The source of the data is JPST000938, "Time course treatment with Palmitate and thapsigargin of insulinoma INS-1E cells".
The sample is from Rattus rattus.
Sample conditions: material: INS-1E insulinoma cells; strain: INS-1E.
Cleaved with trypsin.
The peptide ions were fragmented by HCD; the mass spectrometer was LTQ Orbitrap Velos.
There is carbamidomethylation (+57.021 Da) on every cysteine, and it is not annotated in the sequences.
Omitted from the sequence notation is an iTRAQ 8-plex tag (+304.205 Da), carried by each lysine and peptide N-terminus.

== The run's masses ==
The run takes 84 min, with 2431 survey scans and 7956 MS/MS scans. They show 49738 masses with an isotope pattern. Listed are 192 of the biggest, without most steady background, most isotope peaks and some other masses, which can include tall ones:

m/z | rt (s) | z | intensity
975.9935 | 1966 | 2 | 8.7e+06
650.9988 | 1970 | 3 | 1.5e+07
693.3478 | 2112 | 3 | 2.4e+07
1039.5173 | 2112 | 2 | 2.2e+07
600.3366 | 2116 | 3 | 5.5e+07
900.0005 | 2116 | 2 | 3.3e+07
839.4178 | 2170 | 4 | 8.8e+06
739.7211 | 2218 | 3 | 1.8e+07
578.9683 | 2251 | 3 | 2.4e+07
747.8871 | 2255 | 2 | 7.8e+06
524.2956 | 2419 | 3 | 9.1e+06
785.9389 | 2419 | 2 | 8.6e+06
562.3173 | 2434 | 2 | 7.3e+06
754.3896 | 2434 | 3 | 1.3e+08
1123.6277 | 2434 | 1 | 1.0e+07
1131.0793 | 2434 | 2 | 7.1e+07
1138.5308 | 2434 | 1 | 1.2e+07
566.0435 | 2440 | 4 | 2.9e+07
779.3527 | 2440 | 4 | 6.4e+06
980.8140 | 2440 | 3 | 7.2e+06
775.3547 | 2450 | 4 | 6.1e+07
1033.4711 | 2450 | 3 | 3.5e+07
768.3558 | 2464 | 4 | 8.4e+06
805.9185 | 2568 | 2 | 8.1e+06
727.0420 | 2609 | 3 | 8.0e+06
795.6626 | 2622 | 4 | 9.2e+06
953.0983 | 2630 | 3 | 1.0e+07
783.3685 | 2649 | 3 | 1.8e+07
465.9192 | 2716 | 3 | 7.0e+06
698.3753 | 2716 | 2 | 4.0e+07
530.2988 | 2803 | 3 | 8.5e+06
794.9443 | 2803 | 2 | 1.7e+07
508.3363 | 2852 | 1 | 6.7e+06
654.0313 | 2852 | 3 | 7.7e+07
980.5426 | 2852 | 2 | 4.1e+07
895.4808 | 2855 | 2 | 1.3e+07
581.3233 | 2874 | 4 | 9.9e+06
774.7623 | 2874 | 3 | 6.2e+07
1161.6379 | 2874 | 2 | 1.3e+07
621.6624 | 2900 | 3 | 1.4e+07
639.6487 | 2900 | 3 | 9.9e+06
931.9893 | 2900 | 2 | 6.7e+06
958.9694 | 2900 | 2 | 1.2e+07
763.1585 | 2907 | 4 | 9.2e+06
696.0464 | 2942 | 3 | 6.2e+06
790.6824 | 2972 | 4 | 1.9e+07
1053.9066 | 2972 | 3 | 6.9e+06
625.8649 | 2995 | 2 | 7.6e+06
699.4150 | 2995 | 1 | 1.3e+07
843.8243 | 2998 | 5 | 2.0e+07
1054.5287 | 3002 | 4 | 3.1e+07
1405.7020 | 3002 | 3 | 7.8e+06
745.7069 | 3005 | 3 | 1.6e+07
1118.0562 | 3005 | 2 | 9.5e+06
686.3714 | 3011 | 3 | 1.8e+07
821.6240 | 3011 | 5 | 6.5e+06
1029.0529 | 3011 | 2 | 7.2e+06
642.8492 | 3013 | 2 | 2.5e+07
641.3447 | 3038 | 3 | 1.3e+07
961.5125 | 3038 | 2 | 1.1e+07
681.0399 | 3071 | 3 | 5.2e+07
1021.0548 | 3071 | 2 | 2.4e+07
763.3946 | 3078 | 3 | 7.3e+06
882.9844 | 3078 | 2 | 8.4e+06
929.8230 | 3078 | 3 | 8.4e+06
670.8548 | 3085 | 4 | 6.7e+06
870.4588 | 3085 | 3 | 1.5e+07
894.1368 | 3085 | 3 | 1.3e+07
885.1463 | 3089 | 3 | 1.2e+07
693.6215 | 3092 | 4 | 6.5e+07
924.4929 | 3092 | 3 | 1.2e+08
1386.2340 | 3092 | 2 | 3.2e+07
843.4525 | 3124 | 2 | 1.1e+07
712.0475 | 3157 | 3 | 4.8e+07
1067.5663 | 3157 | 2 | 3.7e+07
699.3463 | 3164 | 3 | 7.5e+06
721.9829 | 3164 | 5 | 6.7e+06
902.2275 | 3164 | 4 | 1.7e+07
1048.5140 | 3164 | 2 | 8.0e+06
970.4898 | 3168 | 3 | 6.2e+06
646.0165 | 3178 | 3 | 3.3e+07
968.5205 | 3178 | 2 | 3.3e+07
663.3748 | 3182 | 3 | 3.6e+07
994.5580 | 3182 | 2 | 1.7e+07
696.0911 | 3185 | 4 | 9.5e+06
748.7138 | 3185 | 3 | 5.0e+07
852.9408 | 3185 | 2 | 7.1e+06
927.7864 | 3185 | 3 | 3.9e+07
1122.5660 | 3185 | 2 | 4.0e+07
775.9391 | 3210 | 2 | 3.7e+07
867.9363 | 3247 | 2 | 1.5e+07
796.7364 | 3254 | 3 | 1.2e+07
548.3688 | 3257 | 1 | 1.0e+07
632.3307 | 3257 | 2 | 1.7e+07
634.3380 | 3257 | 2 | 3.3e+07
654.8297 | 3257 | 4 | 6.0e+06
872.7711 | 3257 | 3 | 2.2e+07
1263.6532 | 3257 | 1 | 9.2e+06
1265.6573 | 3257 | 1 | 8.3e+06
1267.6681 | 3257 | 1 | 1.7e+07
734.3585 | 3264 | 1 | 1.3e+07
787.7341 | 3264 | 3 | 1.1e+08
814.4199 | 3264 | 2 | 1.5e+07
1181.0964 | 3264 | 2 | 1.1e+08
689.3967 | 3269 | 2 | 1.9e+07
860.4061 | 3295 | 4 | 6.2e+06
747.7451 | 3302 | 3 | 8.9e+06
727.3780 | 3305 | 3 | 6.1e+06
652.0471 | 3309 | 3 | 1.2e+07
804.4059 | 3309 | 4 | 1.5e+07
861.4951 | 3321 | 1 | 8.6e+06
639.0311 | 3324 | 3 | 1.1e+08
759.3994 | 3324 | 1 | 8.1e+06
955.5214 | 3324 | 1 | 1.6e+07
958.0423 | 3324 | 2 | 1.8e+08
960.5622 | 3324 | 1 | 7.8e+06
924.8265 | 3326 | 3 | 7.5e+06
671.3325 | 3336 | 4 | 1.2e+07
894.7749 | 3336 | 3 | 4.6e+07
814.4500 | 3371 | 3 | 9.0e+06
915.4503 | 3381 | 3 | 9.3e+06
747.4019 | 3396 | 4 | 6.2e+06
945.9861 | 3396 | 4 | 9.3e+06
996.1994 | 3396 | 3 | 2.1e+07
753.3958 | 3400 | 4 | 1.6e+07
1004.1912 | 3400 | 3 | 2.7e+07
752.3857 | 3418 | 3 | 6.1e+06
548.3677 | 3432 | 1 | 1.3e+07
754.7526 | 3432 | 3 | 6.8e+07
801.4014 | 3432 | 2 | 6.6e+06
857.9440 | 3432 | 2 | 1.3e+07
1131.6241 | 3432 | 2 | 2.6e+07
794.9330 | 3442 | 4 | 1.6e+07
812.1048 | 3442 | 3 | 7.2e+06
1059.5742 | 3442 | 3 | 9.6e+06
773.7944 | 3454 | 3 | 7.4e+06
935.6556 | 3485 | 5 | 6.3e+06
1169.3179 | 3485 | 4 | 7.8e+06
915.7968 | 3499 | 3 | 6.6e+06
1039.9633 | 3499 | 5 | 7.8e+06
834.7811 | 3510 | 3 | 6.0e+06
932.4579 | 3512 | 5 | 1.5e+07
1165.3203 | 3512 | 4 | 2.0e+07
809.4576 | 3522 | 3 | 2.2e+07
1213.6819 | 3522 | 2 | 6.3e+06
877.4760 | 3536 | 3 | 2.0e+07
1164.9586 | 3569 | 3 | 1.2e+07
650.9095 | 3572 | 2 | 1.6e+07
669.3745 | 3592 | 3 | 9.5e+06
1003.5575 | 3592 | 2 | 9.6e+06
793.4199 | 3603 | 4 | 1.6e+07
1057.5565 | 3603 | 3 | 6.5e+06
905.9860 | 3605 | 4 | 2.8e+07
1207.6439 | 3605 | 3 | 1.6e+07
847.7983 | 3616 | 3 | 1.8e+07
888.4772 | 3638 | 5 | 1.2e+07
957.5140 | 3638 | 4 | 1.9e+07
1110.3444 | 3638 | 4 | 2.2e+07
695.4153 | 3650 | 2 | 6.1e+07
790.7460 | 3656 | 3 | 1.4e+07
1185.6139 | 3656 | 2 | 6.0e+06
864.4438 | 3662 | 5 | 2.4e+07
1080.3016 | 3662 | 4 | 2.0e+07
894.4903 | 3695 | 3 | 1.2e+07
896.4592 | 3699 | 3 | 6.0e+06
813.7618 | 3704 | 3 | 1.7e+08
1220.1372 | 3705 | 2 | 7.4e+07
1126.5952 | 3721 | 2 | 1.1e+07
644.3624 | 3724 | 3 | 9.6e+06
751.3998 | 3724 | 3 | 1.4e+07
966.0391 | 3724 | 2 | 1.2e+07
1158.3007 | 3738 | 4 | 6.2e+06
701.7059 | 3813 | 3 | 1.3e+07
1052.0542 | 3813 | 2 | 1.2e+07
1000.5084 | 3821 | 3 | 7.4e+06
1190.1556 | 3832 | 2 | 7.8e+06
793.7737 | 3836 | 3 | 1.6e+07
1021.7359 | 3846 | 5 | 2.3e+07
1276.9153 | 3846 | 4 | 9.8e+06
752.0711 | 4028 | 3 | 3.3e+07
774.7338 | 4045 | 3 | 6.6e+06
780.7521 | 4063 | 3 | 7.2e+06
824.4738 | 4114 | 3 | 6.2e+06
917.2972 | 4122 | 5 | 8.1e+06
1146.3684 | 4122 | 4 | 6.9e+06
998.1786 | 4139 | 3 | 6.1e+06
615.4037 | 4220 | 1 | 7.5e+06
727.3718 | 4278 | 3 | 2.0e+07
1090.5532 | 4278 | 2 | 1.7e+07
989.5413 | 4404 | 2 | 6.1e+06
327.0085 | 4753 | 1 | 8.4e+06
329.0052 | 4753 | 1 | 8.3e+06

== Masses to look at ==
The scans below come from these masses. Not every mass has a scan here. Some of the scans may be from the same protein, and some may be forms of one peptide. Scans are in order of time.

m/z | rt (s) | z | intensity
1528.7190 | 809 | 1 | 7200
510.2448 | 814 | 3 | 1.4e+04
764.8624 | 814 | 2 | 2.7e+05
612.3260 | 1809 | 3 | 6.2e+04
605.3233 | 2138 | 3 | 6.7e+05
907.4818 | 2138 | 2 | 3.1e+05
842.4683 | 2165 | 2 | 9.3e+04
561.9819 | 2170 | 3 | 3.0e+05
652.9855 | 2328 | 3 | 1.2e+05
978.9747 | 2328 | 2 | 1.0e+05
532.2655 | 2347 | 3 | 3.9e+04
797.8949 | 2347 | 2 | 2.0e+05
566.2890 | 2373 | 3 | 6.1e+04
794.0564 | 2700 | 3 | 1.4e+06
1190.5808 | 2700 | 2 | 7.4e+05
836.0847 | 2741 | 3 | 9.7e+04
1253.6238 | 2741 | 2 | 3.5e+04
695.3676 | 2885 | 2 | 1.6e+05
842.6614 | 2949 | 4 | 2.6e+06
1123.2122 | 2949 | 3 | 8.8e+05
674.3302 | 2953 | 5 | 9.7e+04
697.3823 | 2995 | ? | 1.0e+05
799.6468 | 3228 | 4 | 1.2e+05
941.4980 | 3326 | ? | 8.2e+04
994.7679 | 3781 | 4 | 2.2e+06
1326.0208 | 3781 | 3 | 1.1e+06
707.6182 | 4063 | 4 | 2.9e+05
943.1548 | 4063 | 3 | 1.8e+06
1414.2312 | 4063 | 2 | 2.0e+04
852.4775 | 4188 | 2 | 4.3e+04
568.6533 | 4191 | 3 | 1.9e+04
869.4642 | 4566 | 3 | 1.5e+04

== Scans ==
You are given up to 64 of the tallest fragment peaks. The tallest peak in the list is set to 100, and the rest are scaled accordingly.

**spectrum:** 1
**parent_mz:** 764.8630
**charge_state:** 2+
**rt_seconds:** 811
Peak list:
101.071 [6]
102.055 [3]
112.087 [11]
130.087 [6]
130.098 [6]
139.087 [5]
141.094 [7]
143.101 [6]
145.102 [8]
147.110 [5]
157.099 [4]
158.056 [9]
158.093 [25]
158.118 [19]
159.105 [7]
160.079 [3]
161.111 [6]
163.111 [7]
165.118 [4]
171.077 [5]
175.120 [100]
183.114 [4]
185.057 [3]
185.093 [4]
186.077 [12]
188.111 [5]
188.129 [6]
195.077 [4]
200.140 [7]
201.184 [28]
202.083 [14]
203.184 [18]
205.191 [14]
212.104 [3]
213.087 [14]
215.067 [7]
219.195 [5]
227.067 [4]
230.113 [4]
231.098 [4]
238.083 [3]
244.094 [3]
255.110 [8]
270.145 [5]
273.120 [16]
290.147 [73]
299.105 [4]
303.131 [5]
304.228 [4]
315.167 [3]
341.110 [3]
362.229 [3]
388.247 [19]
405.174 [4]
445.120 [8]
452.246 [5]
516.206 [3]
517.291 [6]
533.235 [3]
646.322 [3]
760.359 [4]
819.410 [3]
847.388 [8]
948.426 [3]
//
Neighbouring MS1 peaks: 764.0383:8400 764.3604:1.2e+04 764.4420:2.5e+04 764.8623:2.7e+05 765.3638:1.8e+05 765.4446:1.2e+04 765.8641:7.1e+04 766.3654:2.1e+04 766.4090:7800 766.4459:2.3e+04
Possible peptides:
1. M[+15.9949]ETSNLQDDR: 99%
Peaks accounted for:
y1	175.120
y2	290.147
y1-17	158.093
y2-17	273.120
int(SN)	202.083
int(ET-18)	213.087
imm(R-17)	112.087
y7	847.388
b2-64	517.291
imm(Q)	101.071
int(TSN)	303.131
b1	452.246
int(ET)	231.098
y3	405.174
y6	760.359
y5	646.322
b5-64	819.410
y4	533.235
y4-17	516.206
int(SNL)	315.167
int(QD)	244.094
y8	948.426
imm(E)	102.055

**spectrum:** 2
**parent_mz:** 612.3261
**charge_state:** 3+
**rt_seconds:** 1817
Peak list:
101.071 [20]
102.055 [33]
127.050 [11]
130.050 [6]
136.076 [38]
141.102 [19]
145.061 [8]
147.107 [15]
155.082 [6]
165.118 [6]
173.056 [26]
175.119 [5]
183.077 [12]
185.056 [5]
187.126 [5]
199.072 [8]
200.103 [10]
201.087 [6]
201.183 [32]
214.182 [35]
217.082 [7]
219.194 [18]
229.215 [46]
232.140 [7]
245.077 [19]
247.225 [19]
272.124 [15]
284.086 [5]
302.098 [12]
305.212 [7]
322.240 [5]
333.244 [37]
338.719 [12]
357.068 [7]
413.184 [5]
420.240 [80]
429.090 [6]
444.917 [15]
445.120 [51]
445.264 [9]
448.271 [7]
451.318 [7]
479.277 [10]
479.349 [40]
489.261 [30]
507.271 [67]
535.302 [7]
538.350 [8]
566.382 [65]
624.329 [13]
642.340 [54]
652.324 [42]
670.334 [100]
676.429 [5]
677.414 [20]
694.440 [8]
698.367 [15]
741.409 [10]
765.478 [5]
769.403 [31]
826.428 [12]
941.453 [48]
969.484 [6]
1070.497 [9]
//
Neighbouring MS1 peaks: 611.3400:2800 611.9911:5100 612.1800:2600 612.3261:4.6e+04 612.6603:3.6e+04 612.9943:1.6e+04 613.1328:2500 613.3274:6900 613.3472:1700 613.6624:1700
Possible peptides:
1. AMMSNTHRLSAGVR: 75%
2. anything else: 25%
Peaks accounted for:
b2	507.271
y5	489.261
y7-17	741.409
a2	479.277
y8^2	448.271
intact tag	305.212
y1	175.119

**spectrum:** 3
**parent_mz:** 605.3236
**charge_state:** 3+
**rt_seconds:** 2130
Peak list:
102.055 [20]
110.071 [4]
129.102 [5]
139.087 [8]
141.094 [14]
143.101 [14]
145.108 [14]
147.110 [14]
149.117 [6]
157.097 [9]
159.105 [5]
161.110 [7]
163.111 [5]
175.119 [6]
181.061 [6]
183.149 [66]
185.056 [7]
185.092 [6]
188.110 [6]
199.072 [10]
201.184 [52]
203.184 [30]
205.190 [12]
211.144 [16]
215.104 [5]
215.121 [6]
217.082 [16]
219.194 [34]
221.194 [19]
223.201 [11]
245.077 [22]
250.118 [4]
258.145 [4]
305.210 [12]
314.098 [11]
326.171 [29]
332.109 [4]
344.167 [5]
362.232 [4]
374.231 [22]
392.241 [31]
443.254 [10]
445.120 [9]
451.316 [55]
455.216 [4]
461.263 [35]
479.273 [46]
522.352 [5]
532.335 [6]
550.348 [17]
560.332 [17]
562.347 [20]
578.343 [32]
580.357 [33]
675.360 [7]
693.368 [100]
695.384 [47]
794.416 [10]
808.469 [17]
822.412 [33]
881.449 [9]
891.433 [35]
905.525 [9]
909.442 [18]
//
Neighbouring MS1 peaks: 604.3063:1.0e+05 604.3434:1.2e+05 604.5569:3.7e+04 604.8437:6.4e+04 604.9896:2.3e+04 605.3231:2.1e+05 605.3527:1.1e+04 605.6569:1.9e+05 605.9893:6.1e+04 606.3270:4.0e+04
Possible peptides:
1. SSVDESPLDEK: 99%
Peaks accounted for:
b4	693.368
int(PL-28)	183.149
y1	451.316
y3	695.384
b2	479.273
b2-18	461.263
b6-18	891.433
y2	580.357
b5	822.412
b3	578.343
b1	392.241
int(PLD)	326.171
int(DE)	245.077
imm(E)	102.055
y2-18	562.347
b6	909.442
b3-18	560.332
y4	808.469
a3	550.348
int(PL)	211.144
int(ES)	217.082
intact tag	305.210
int(DES-18)	314.098
a5	794.416
int(ES-18)	199.072
y5	905.525
int(SP-28)	157.097
a6	881.449
b4-18	675.360
int(SP)	185.092
int(VD)	215.104
int(PLDE)	455.216
int(DES)	332.109

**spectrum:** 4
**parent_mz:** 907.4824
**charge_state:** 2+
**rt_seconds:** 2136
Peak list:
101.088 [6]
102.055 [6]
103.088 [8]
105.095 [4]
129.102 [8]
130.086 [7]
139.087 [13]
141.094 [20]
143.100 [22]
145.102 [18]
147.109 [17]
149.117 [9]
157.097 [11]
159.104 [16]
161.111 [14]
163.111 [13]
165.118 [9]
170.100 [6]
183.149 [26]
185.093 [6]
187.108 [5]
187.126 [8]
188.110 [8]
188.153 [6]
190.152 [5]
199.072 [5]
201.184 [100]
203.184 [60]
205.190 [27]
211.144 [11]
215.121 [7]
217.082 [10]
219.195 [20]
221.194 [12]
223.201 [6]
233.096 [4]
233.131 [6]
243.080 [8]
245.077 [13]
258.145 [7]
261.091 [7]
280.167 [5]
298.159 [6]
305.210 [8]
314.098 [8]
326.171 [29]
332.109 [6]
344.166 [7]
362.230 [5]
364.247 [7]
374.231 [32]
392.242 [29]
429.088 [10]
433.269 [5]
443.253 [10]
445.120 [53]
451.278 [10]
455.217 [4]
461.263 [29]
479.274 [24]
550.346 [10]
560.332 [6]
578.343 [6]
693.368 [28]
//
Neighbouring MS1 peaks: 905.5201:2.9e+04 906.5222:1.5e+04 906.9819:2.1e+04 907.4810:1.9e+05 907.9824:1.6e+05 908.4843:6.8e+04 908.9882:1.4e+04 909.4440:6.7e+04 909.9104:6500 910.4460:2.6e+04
Same neutral mass as scan 3, at another charge and at about the same time. Shared peaks include that scan's b1, b2, b3 and b4.
Possible peptides:
1. SSVDESPLDEK: 90%
Peaks accounted for:
b2-18	461.263
b1	392.242
b4	693.368
b2	479.274
a2	451.278
a3	550.346
intact tag	305.210
a1	364.247
imm(E)	102.055
b3	578.343
b3-18	560.332

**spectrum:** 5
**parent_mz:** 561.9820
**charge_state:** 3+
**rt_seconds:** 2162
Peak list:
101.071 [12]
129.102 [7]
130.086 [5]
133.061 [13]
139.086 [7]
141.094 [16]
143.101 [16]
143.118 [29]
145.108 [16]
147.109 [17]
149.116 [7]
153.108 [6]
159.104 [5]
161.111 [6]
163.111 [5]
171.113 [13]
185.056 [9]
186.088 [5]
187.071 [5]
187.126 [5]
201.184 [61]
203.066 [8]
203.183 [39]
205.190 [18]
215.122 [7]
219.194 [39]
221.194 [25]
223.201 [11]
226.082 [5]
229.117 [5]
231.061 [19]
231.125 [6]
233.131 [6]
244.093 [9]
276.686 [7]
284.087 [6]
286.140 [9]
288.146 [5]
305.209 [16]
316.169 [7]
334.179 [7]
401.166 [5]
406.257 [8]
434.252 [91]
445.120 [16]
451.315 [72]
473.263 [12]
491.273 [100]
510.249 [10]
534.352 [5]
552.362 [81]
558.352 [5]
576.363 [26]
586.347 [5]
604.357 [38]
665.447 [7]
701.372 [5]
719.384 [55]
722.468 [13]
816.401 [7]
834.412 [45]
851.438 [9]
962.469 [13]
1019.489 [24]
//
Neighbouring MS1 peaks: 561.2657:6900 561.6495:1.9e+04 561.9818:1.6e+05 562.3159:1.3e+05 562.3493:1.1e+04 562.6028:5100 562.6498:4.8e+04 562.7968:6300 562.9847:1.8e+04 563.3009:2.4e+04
Possible peptides:
1. EGLDDQGLTK: 99%
Peaks accounted for:
b2	491.273
b1	434.252
y2	552.362
y1	451.315
b4	719.384
b5	834.412
b3	604.357
int(GL-28)	143.118
a3	576.363
b7	1019.489
int(DD)	231.061
intact tag	305.209
b6	962.469
y4	722.468
int(GL)	171.113
b2-18	473.263
imm(Q)	101.071
int(DQ)	244.093
int(GLD)	286.140
int(DD-28)	203.066
a1	406.257
b5-18	816.401
y3	665.447
y2^2	276.686
b3-18	586.347
b4-18	701.372
int(QG)	186.088
int(LD)	229.117
y2-18	534.352
int(GLDD)	401.166

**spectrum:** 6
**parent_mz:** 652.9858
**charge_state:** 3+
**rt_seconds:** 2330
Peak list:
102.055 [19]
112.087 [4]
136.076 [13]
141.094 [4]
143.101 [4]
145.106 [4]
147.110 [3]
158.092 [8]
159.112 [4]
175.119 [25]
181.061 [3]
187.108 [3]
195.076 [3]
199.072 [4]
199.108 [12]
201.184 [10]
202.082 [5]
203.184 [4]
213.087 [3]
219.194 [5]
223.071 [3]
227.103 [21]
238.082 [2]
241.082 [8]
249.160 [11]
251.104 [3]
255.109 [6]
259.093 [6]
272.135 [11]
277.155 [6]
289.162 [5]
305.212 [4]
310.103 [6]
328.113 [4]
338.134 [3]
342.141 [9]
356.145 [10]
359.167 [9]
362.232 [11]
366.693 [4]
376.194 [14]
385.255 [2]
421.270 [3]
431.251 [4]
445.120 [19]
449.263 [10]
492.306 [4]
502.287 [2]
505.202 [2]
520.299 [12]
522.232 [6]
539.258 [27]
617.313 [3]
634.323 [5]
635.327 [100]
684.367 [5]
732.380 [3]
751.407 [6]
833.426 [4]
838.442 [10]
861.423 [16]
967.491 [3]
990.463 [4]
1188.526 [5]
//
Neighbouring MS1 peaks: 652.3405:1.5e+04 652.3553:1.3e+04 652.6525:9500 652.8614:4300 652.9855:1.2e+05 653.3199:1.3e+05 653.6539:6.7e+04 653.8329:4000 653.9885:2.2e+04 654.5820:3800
Possible peptides:
1. GSADPEEESVLYSNR: 99%
Peaks accounted for:
b4	635.327
y4	539.258
y1	175.119
int(PE)	227.103
imm(E)	102.055
b6	861.423
y3	376.194
imm(Y)	136.076
int(PE-28)	199.108
b3	520.299
y2-17	272.135
int(LY-28)	249.160
b1	362.232
int(PEE)	356.145
b2	449.263
y7	838.442
y3-17	359.167
int(EE-18)	241.082
y1-17	158.092
int(EE)	259.093
y4-17	522.232
int(LY)	277.155
y6	751.407
int(SN)	202.082
y2	289.162
b9-18	1188.526
y5-18	634.323
b2-18	431.251
int(SV-28)	159.112
b7	990.463
a3	492.306
a6	833.426
intact tag	305.212
imm(R-17)	112.087
a2	421.270
b4-18	617.313
int(DP)	213.087
int(YS)	251.104
b5	732.380
y8	967.491
int(SV)	187.108
int(PEE-18)	338.134
b3-18	502.287

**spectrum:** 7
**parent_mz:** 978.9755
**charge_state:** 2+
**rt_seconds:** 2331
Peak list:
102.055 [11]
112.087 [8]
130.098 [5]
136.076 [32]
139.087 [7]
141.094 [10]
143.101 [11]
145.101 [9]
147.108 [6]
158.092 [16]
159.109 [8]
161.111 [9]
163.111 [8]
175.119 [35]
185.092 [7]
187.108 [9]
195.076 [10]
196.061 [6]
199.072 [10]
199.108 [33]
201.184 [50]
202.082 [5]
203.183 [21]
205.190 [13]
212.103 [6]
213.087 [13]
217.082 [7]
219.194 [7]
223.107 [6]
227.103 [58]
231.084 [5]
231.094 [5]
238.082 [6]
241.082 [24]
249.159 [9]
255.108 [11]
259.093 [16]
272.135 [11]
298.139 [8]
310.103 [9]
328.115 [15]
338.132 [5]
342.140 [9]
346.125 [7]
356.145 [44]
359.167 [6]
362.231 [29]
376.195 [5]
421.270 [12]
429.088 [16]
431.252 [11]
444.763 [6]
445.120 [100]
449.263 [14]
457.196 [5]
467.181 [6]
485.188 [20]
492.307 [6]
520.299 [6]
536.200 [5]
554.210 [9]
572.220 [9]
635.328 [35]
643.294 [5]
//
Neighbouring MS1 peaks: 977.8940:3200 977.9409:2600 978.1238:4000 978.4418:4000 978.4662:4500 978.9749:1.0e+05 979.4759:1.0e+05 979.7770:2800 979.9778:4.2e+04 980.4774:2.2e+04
Same neutral mass as scan 6, at another charge and at about the same time. Recurring here: that scan's b1, b2, b3, b4, y1 and y3.
Possible peptides:
1. GSADPEEESVLYSNR: 90%
Peaks accounted for:
int(PEE)	356.145
y1	175.119
b4	635.328
imm(Y)	136.076
b1	362.231
int(PEEE)	485.188
y1-17	158.092
int(EES-18)	328.115
b2	449.263
a2	421.270
b2-18	431.252
y2-17	272.135
imm(E)	102.055
int(PEEES)	572.220
imm(R-17)	112.087
int(EES)	346.125
b3	520.299
y3-17	359.167
a3	492.307
y3	376.195
int(PEE-18)	338.132

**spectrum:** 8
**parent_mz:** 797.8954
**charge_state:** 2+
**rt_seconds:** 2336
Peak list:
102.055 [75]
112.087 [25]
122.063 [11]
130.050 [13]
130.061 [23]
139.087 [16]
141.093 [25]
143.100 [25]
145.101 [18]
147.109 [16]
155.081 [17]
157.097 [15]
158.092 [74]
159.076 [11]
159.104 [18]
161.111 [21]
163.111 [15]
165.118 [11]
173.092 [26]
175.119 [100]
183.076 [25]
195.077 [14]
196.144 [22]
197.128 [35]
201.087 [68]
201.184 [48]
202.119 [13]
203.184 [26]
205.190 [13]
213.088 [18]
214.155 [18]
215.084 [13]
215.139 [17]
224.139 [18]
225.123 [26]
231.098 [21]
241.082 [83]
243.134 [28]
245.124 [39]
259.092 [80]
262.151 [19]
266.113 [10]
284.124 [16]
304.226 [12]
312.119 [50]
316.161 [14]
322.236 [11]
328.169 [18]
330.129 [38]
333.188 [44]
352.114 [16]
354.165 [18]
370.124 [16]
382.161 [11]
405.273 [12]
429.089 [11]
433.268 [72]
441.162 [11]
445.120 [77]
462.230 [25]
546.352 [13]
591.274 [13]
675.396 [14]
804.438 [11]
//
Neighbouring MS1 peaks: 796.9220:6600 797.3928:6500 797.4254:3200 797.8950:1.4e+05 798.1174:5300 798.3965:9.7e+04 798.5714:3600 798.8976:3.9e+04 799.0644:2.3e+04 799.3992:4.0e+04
Possible peptides:
1. QLEEAEEEASR: 99%
Peaks accounted for:
y1	175.119
imm(E)	102.055
y1-17	158.092
b1	433.268
int(EEA-18)	312.119
y3	333.188
y2-17	245.124
int(EEA)	330.129
imm(R-17)	112.087
y4	462.230
y2	262.151
b3	675.396
y3-17	316.161
b2	546.352
y5	591.274
a1	405.273
b4	804.438

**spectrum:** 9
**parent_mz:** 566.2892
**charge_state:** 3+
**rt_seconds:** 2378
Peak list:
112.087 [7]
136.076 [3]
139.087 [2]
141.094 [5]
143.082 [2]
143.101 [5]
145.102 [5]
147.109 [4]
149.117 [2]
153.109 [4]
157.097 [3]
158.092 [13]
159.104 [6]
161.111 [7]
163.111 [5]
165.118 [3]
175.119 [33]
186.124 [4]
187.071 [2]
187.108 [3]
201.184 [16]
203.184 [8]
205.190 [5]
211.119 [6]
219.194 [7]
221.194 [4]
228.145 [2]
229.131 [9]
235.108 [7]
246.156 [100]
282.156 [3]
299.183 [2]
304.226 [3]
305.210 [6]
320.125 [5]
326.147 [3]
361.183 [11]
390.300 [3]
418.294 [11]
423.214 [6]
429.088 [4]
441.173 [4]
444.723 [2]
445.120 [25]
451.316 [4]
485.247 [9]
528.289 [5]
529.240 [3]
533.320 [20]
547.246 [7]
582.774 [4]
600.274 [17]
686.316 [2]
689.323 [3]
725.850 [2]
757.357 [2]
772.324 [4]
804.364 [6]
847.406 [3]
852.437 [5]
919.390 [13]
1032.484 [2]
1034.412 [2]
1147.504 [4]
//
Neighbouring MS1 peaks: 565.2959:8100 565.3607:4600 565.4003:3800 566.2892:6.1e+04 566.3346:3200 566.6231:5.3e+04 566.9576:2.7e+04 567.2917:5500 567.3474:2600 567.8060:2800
Possible peptides:
1. IDFGDAARADDAR: 99%
Peaks accounted for:
y2	246.156
y1	175.119
b2	533.320
y1-17	158.092
b1	418.294
y3	361.183
y2-17	229.131
imm(R-17)	112.087
y5	547.246
y8^2	423.214
intact tag	305.210
int(DFG)	320.125
b5	852.437
y11-17	1147.504
y11^2	582.774
a1	390.300
y5-18	529.240
int(AA)	143.082
y7-17	757.357
int(DA)	187.071
y6-17	686.316
y2-18	228.145
int(AAR)	299.183

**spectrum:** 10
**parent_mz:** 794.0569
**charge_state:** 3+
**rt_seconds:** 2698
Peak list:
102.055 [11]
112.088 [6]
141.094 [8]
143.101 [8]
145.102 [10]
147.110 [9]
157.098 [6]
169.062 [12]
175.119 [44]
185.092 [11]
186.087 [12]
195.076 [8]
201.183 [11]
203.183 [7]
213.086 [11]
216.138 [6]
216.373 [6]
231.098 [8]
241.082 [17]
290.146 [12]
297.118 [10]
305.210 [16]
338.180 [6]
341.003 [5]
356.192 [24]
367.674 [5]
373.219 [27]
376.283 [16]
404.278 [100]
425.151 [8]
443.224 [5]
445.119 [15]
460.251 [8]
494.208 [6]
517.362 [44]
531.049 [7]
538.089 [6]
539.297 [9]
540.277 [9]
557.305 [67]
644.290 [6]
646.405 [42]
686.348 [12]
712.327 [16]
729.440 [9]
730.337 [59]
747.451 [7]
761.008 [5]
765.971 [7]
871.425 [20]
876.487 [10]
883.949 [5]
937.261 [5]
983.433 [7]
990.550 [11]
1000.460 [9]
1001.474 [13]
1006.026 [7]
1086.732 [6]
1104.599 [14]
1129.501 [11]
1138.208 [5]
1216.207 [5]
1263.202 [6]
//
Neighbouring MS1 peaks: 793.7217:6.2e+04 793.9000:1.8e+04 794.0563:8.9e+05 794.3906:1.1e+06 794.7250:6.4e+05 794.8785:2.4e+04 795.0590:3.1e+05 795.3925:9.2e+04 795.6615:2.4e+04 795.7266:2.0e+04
Possible peptides:
1. VLETENNFEEGQEPSPTR: 99%
Peaks accounted for:
b1	404.278
y5	557.305
b2	517.362
y1	175.119
b3	646.405
y3	373.219
y3-17	356.192
y8	871.425
intact tag	305.210
a1	376.283
b7	1104.599
int(GQ)	186.087
y6	686.348
y10	1129.501
int(PS)	185.092
int(ET-18)	213.086
imm(E)	102.055
b6	990.550
b5	876.487
b4-18	729.440
y5-18	539.297
y5-17	540.277
y9	1000.460
y4	460.251
int(ET)	231.098
y9-17	983.433
b4	747.451
imm(R-17)	112.088
int(PS-28)	157.098
y4-17	443.224

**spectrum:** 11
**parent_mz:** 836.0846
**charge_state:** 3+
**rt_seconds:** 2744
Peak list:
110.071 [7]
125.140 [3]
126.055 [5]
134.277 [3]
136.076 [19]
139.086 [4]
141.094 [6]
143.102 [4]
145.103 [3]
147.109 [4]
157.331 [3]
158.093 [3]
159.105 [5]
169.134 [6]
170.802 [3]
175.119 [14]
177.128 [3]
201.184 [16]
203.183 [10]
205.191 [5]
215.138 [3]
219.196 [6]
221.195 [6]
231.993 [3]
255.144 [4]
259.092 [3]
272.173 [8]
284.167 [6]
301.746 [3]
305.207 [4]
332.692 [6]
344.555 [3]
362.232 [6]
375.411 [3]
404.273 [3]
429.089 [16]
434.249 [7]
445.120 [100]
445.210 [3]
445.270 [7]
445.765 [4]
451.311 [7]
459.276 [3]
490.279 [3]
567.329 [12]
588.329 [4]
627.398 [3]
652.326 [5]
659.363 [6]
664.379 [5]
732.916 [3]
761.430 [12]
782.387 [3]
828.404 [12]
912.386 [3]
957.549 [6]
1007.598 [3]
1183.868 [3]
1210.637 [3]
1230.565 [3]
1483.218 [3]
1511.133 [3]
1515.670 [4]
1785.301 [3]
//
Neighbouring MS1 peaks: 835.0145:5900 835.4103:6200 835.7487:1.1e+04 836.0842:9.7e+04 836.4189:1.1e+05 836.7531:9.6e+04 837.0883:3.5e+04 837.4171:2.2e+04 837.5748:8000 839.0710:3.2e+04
Possible peptides:
1. GYTSDLNYDSEPVPPPPTPR: 90%
Peaks accounted for:
imm(Y)	136.076
y1	175.119
y7	761.430
y5	567.329
b5	828.404
y2	272.173
y5^2	284.167
y9	957.549
y6^2	332.692
b1	362.232
y6	664.379
intact tag	305.207
y2-17	255.144
y1-17	158.093

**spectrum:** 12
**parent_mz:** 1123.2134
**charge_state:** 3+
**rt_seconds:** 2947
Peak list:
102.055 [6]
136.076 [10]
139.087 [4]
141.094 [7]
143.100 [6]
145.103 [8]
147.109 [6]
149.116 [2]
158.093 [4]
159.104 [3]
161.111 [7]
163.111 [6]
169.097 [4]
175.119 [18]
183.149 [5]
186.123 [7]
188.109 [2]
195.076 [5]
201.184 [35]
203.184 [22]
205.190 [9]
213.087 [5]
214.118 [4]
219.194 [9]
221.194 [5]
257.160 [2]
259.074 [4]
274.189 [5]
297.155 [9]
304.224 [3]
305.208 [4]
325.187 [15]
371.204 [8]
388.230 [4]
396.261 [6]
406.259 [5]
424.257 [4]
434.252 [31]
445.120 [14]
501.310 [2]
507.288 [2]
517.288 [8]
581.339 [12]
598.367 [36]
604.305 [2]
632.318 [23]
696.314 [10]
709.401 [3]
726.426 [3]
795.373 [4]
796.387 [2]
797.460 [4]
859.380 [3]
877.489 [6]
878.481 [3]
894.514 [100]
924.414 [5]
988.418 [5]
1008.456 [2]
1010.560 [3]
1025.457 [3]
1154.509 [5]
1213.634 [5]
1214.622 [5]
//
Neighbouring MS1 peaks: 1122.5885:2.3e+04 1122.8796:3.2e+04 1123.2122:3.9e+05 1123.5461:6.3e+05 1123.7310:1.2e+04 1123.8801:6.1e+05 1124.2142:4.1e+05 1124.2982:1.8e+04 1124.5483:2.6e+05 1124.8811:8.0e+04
Possible peptides:
1. EM[+15.9949]DYETEVEM[+15.9949]EKGFDPAQPLNVR: 99%
Peaks accounted for:
y8	894.514
y5	598.367
b1	434.252
b3-64	632.318
y1	175.119
int(PLN)	325.187
y5-17	581.339
b3	696.314
imm(Y)	136.076
int(PAQ)	297.155
b2-64	517.288
y3-17	371.204
int(NV-28)	186.123
y8-17	877.489
imm(E)	102.055
int(DP)	213.087
a1	406.259
b7-64	1154.509
y2	274.189
b5-64	924.414
b5	988.418
y11	1213.634
y11 13C	1214.622
int(PLNV)	424.257
int(PA)	169.097
int(NV)	214.118
y3	388.230
y7	797.460
b4-64	795.373
y1-17	158.093
intact tag	305.208
b4	859.380
y8-17 13C	878.481
y6	726.426
y6-17	709.401
int(PAQPL)	507.288
b4-64 13C	796.387
y2-17	257.160
y4	501.310

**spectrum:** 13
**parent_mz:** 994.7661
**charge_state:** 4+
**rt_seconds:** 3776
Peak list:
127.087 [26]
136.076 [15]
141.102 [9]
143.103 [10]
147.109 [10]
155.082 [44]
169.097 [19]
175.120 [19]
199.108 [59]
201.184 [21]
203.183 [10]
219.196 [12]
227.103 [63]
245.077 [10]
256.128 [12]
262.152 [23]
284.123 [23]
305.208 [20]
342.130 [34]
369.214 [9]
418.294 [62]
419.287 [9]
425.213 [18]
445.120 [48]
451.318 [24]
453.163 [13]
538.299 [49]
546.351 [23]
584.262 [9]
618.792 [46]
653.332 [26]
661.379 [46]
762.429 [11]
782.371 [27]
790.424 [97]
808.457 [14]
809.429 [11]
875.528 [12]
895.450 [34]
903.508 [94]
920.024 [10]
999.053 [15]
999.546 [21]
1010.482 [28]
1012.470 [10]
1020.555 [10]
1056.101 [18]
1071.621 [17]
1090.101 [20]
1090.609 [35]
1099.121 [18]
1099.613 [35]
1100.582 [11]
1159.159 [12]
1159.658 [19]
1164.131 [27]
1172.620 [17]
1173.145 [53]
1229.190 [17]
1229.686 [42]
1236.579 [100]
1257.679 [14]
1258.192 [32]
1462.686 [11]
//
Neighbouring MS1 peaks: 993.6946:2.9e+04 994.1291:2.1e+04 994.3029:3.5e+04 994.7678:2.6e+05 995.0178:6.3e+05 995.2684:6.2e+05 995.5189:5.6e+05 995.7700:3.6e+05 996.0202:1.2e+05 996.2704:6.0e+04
Possible peptides:
1. IQDEIPALSVSRPQTGLSFLGPEPEDLEDLYSR: 99%
Peaks accounted for:
y10	1236.579
b4	790.424
b5	903.508
int(PE)	227.103
b1	418.294
int(PE-28)	199.108
y4	538.299
b3	661.379
y10^2	618.792
int(GP)	155.082
b20^2 13C	1229.686
b18^2 13C	1099.613
b18-17^2	1090.609
y7	895.450
int(PED)	342.130
b21^2 13C	1258.192
y8	1010.482
y6	782.371
b19-17^2	1164.131
y5	653.332
int(GP-28)	127.087
b2	546.351
int(GPE)	284.123
y2	262.152
b16^2 13C	999.546
intact tag	305.208
b18-18^2	1090.101
y1	175.120
int(PA)	169.097
b18^2	1099.121
y3	425.213
b7	1071.621
b19^2	1172.620
b20^2	1229.190
imm(Y)	136.076
b16^2	999.053
b21^2	1257.679
y12	1462.686
a4	762.429
b14^2	920.024
int(DE)	245.077
int(PALS)	369.214
int(PEDLE)	584.262
int(PA-28)	141.102

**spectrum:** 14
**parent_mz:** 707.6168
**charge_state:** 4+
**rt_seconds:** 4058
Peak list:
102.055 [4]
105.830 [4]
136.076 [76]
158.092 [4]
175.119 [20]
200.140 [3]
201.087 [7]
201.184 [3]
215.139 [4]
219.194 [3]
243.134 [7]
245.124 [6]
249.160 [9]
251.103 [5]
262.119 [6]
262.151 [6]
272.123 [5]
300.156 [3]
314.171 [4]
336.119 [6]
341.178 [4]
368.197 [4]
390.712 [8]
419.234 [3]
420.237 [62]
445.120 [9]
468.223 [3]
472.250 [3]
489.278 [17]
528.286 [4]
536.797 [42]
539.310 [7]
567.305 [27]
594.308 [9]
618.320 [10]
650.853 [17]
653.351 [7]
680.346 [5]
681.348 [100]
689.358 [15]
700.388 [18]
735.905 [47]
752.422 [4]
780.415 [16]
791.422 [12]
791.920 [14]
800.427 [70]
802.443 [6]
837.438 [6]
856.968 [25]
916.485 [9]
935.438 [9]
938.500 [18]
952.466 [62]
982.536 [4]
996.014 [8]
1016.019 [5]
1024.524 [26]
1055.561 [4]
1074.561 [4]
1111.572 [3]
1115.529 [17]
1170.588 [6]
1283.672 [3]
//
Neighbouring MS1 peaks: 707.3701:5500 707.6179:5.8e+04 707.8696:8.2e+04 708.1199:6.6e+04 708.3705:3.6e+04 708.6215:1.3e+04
Possible peptides:
1. DFNVGDYIEAVLDRNLAENISR: 99%
Peaks accounted for:
b3	681.348
imm(Y)	136.076
y14^2	800.427
b6	952.466
b1	420.237
y13^2	735.905
y9^2	536.797
b2	567.305
y18^2	1024.524
y15^2	856.968
y1	175.119
y12^2	700.388
y16^2	938.500
b7	1115.529
y4	489.278
y11^2	650.853
b4	780.415
y6	689.358
y14-17^2	791.920
y14-18^2	791.422
y5	618.320
y8	916.485
y10^2	594.308
b6-17	935.438
y17^2	996.014
int(EA)	201.087
a2	539.310
int(IE)	243.134
a3	653.351
int(GDY)	336.119
y7	802.443
b5	837.438
y10-17	1170.588
int(FN)	262.119
y2-17	245.124
y2	262.151
int(VGD)	272.123
y18-17^2	1016.019
a4	752.422
int(IEA)	314.171
int(IE-28)	215.139
y1-17	158.092
y9-17^2	528.286
imm(E)	102.055
y9-17	1055.561
int(EAV)	300.156
y4-17	472.250

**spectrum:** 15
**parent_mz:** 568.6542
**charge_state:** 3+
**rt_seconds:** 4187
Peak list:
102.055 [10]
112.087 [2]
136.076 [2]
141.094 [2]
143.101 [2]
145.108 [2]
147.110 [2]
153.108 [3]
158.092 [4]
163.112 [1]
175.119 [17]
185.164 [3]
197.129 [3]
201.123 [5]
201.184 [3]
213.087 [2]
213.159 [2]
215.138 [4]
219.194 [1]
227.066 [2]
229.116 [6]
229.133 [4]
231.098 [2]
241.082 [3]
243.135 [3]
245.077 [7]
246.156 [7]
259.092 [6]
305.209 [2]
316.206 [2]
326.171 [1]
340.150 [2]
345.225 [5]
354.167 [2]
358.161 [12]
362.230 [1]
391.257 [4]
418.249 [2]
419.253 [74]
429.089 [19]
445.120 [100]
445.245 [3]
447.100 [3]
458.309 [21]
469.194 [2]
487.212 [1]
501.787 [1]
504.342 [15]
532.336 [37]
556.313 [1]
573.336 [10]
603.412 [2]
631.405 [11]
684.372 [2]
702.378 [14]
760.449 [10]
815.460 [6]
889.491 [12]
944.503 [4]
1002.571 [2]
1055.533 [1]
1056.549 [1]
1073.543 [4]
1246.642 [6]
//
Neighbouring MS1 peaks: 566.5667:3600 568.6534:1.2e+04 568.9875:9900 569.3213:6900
Possible peptides:
1. NIVEEIEDLVAR: 99%
Peaks accounted for:
b1	419.253
b2	532.336
y4	458.309
y1	175.119
a2	504.342
y6	702.378
int(VEE)	358.161
b5	889.491
b3	631.405
b4	760.449
y5	573.336
imm(E)	102.055
int(ED)	245.077
y2	246.156
int(EE)	259.092
b8	1246.642
int(VE)	229.116
y7	815.460
y3	345.225
int(VE-28)	201.123
y2-17	229.133
a1	391.257
y9	1073.543
int(EI-28)	215.138
y8	944.503
y1-17	158.092
int(EE-18)	241.082
int(EI)	243.135
int(IV-28)	185.164
y6-18	684.372
b6	1002.571
int(ED-18)	227.066
intact tag	305.209
a3	603.412
int(EE-28)	231.098
int(IV)	213.159
int(VEE-18)	340.150
imm(R-17)	112.087
y9-18 13C	1056.549
y9-18	1055.533
y5-17	556.313

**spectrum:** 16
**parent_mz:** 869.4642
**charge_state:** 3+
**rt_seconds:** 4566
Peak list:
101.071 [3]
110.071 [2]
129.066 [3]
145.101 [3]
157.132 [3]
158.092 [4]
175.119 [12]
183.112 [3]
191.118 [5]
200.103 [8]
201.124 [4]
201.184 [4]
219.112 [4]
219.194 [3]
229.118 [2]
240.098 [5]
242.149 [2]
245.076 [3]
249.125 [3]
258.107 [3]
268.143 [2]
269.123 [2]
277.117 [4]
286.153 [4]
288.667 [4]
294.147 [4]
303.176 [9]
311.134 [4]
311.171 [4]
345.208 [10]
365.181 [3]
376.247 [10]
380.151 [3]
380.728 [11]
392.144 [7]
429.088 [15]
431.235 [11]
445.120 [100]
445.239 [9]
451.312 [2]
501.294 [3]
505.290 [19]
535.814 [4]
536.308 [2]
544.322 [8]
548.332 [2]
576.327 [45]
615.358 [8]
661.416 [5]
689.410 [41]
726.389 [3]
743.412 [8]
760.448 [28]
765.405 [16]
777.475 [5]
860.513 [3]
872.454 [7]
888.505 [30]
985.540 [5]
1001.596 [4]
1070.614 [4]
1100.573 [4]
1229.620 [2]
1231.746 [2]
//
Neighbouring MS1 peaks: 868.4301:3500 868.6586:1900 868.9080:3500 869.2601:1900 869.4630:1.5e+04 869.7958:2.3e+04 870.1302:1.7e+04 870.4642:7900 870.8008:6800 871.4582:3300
Possible peptides:
1. AEALAQISAAFEDLEQALQQR: 99%
Peaks accounted for:
b3	576.327
b4	689.410
b6	888.505
b5	760.448
b2	505.290
y1	175.119
y3	431.235
b1	376.247
y2	303.176
y5	615.358
int(AQ)	200.103
y6	743.412
y4	544.322
int(FED)	392.144
y7	872.454
y8	985.540
int(AF-28)	191.118
a4	661.416
int(EQ-18)	240.098
int(FE)	277.117
y9	1100.573
y2-17	286.153
y1-17	158.092
int(IS)	201.124
int(AF)	219.112
b8-18	1070.614
b7	1001.596
imm(Q)	101.071
y6-17	726.389
int(IS-18)	183.112
int(FE-28)	249.125
int(ED)	245.076
int(EQ)	258.107
a6	860.513
int(QI)	242.149
y10	1229.620
a3	548.332
int(DL)	229.118

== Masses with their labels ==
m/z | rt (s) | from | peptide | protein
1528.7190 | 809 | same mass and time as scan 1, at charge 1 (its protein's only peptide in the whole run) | M[+15.9949]ETSNLQDDR | Phf3 (rests on one peptide)
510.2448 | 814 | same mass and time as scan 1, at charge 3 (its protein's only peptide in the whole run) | M[+15.9949]ETSNLQDDR | Phf3 (rests on one peptide)
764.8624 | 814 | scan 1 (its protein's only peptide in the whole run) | M[+15.9949]ETSNLQDDR | Phf3 (rests on one peptide)
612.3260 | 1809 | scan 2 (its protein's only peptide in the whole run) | AMMSNTHRLSAGVR (uncertain) | RCG27774 (A6KBK6), if the peptide is right (rests on one peptide)
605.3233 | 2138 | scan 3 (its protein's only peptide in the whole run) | SSVDESPLDEK | Akr1c12 (rests on one peptide)
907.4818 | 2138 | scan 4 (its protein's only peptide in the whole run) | SSVDESPLDEK | Akr1c12 (rests on one peptide)
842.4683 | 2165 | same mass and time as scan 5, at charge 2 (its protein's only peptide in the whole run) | EGLDDQGLTK | Ptbp2 (rests on one peptide)
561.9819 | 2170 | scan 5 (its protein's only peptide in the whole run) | EGLDDQGLTK | Ptbp2 (rests on one peptide)
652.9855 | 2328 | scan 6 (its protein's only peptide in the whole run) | GSADPEEESVLYSNR | Tomm34 (rests on one peptide)
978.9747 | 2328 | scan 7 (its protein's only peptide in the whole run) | GSADPEEESVLYSNR | Tomm34 (rests on one peptide)
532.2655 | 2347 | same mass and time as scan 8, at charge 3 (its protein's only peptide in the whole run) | QLEEAEEEASR | Myh14 (rests on one peptide)
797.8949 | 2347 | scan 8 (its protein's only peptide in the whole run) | QLEEAEEEASR | Myh14 (rests on one peptide)
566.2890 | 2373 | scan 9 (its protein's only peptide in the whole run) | IDFGDAARADDAR | Gnai1 (rests on one peptide)
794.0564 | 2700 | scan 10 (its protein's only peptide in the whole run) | VLETENNFEEGQEPSPTR | Macf1 (rests on one peptide)
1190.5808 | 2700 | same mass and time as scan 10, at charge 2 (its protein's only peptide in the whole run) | VLETENNFEEGQEPSPTR | Macf1 (rests on one peptide)
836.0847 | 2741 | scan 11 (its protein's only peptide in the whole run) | GYTSDLNYDSEPVPPPPTPR | Lrp6 (rests on one peptide)
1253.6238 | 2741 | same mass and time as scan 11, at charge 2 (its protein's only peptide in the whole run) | GYTSDLNYDSEPVPPPPTPR | Lrp6 (rests on one peptide)
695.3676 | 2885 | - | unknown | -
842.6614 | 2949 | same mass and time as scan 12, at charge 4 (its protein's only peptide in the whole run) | EM[+15.9949]DYETEVEM[+15.9949]EKGFDPAQPLNVR | Nup160 (rests on one peptide)
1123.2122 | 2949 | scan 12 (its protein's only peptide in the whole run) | EM[+15.9949]DYETEVEM[+15.9949]EKGFDPAQPLNVR | Nup160 (rests on one peptide)
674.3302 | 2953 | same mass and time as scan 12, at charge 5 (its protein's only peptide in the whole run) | EM[+15.9949]DYETEVEM[+15.9949]EKGFDPAQPLNVR | Nup160 (rests on one peptide)
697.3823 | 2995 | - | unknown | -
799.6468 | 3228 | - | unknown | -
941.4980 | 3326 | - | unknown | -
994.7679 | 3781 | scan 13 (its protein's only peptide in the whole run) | IQDEIPALSVSRPQTGLSFLGPEPEDLEDLYSR | Psmc4 (rests on one peptide)
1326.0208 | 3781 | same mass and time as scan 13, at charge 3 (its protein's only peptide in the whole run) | IQDEIPALSVSRPQTGLSFLGPEPEDLEDLYSR | Psmc4 (rests on one peptide)
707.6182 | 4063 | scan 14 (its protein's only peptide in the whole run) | DFNVGDYIEAVLDRNLAENISR | Pygb (rests on one peptide)
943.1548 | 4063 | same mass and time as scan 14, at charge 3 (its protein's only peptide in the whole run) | DFNVGDYIEAVLDRNLAENISR | Pygb (rests on one peptide)
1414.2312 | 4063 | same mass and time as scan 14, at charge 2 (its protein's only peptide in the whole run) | DFNVGDYIEAVLDRNLAENISR | Pygb (rests on one peptide)
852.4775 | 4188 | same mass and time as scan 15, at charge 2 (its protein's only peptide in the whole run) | NIVEEIEDLVAR | Rpn2 (rests on one peptide)
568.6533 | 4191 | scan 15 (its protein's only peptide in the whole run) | NIVEEIEDLVAR | Rpn2 (rests on one peptide)
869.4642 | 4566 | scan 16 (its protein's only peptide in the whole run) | AEALAQISAAFEDLEQALQQR | Trim3 (rests on one peptide)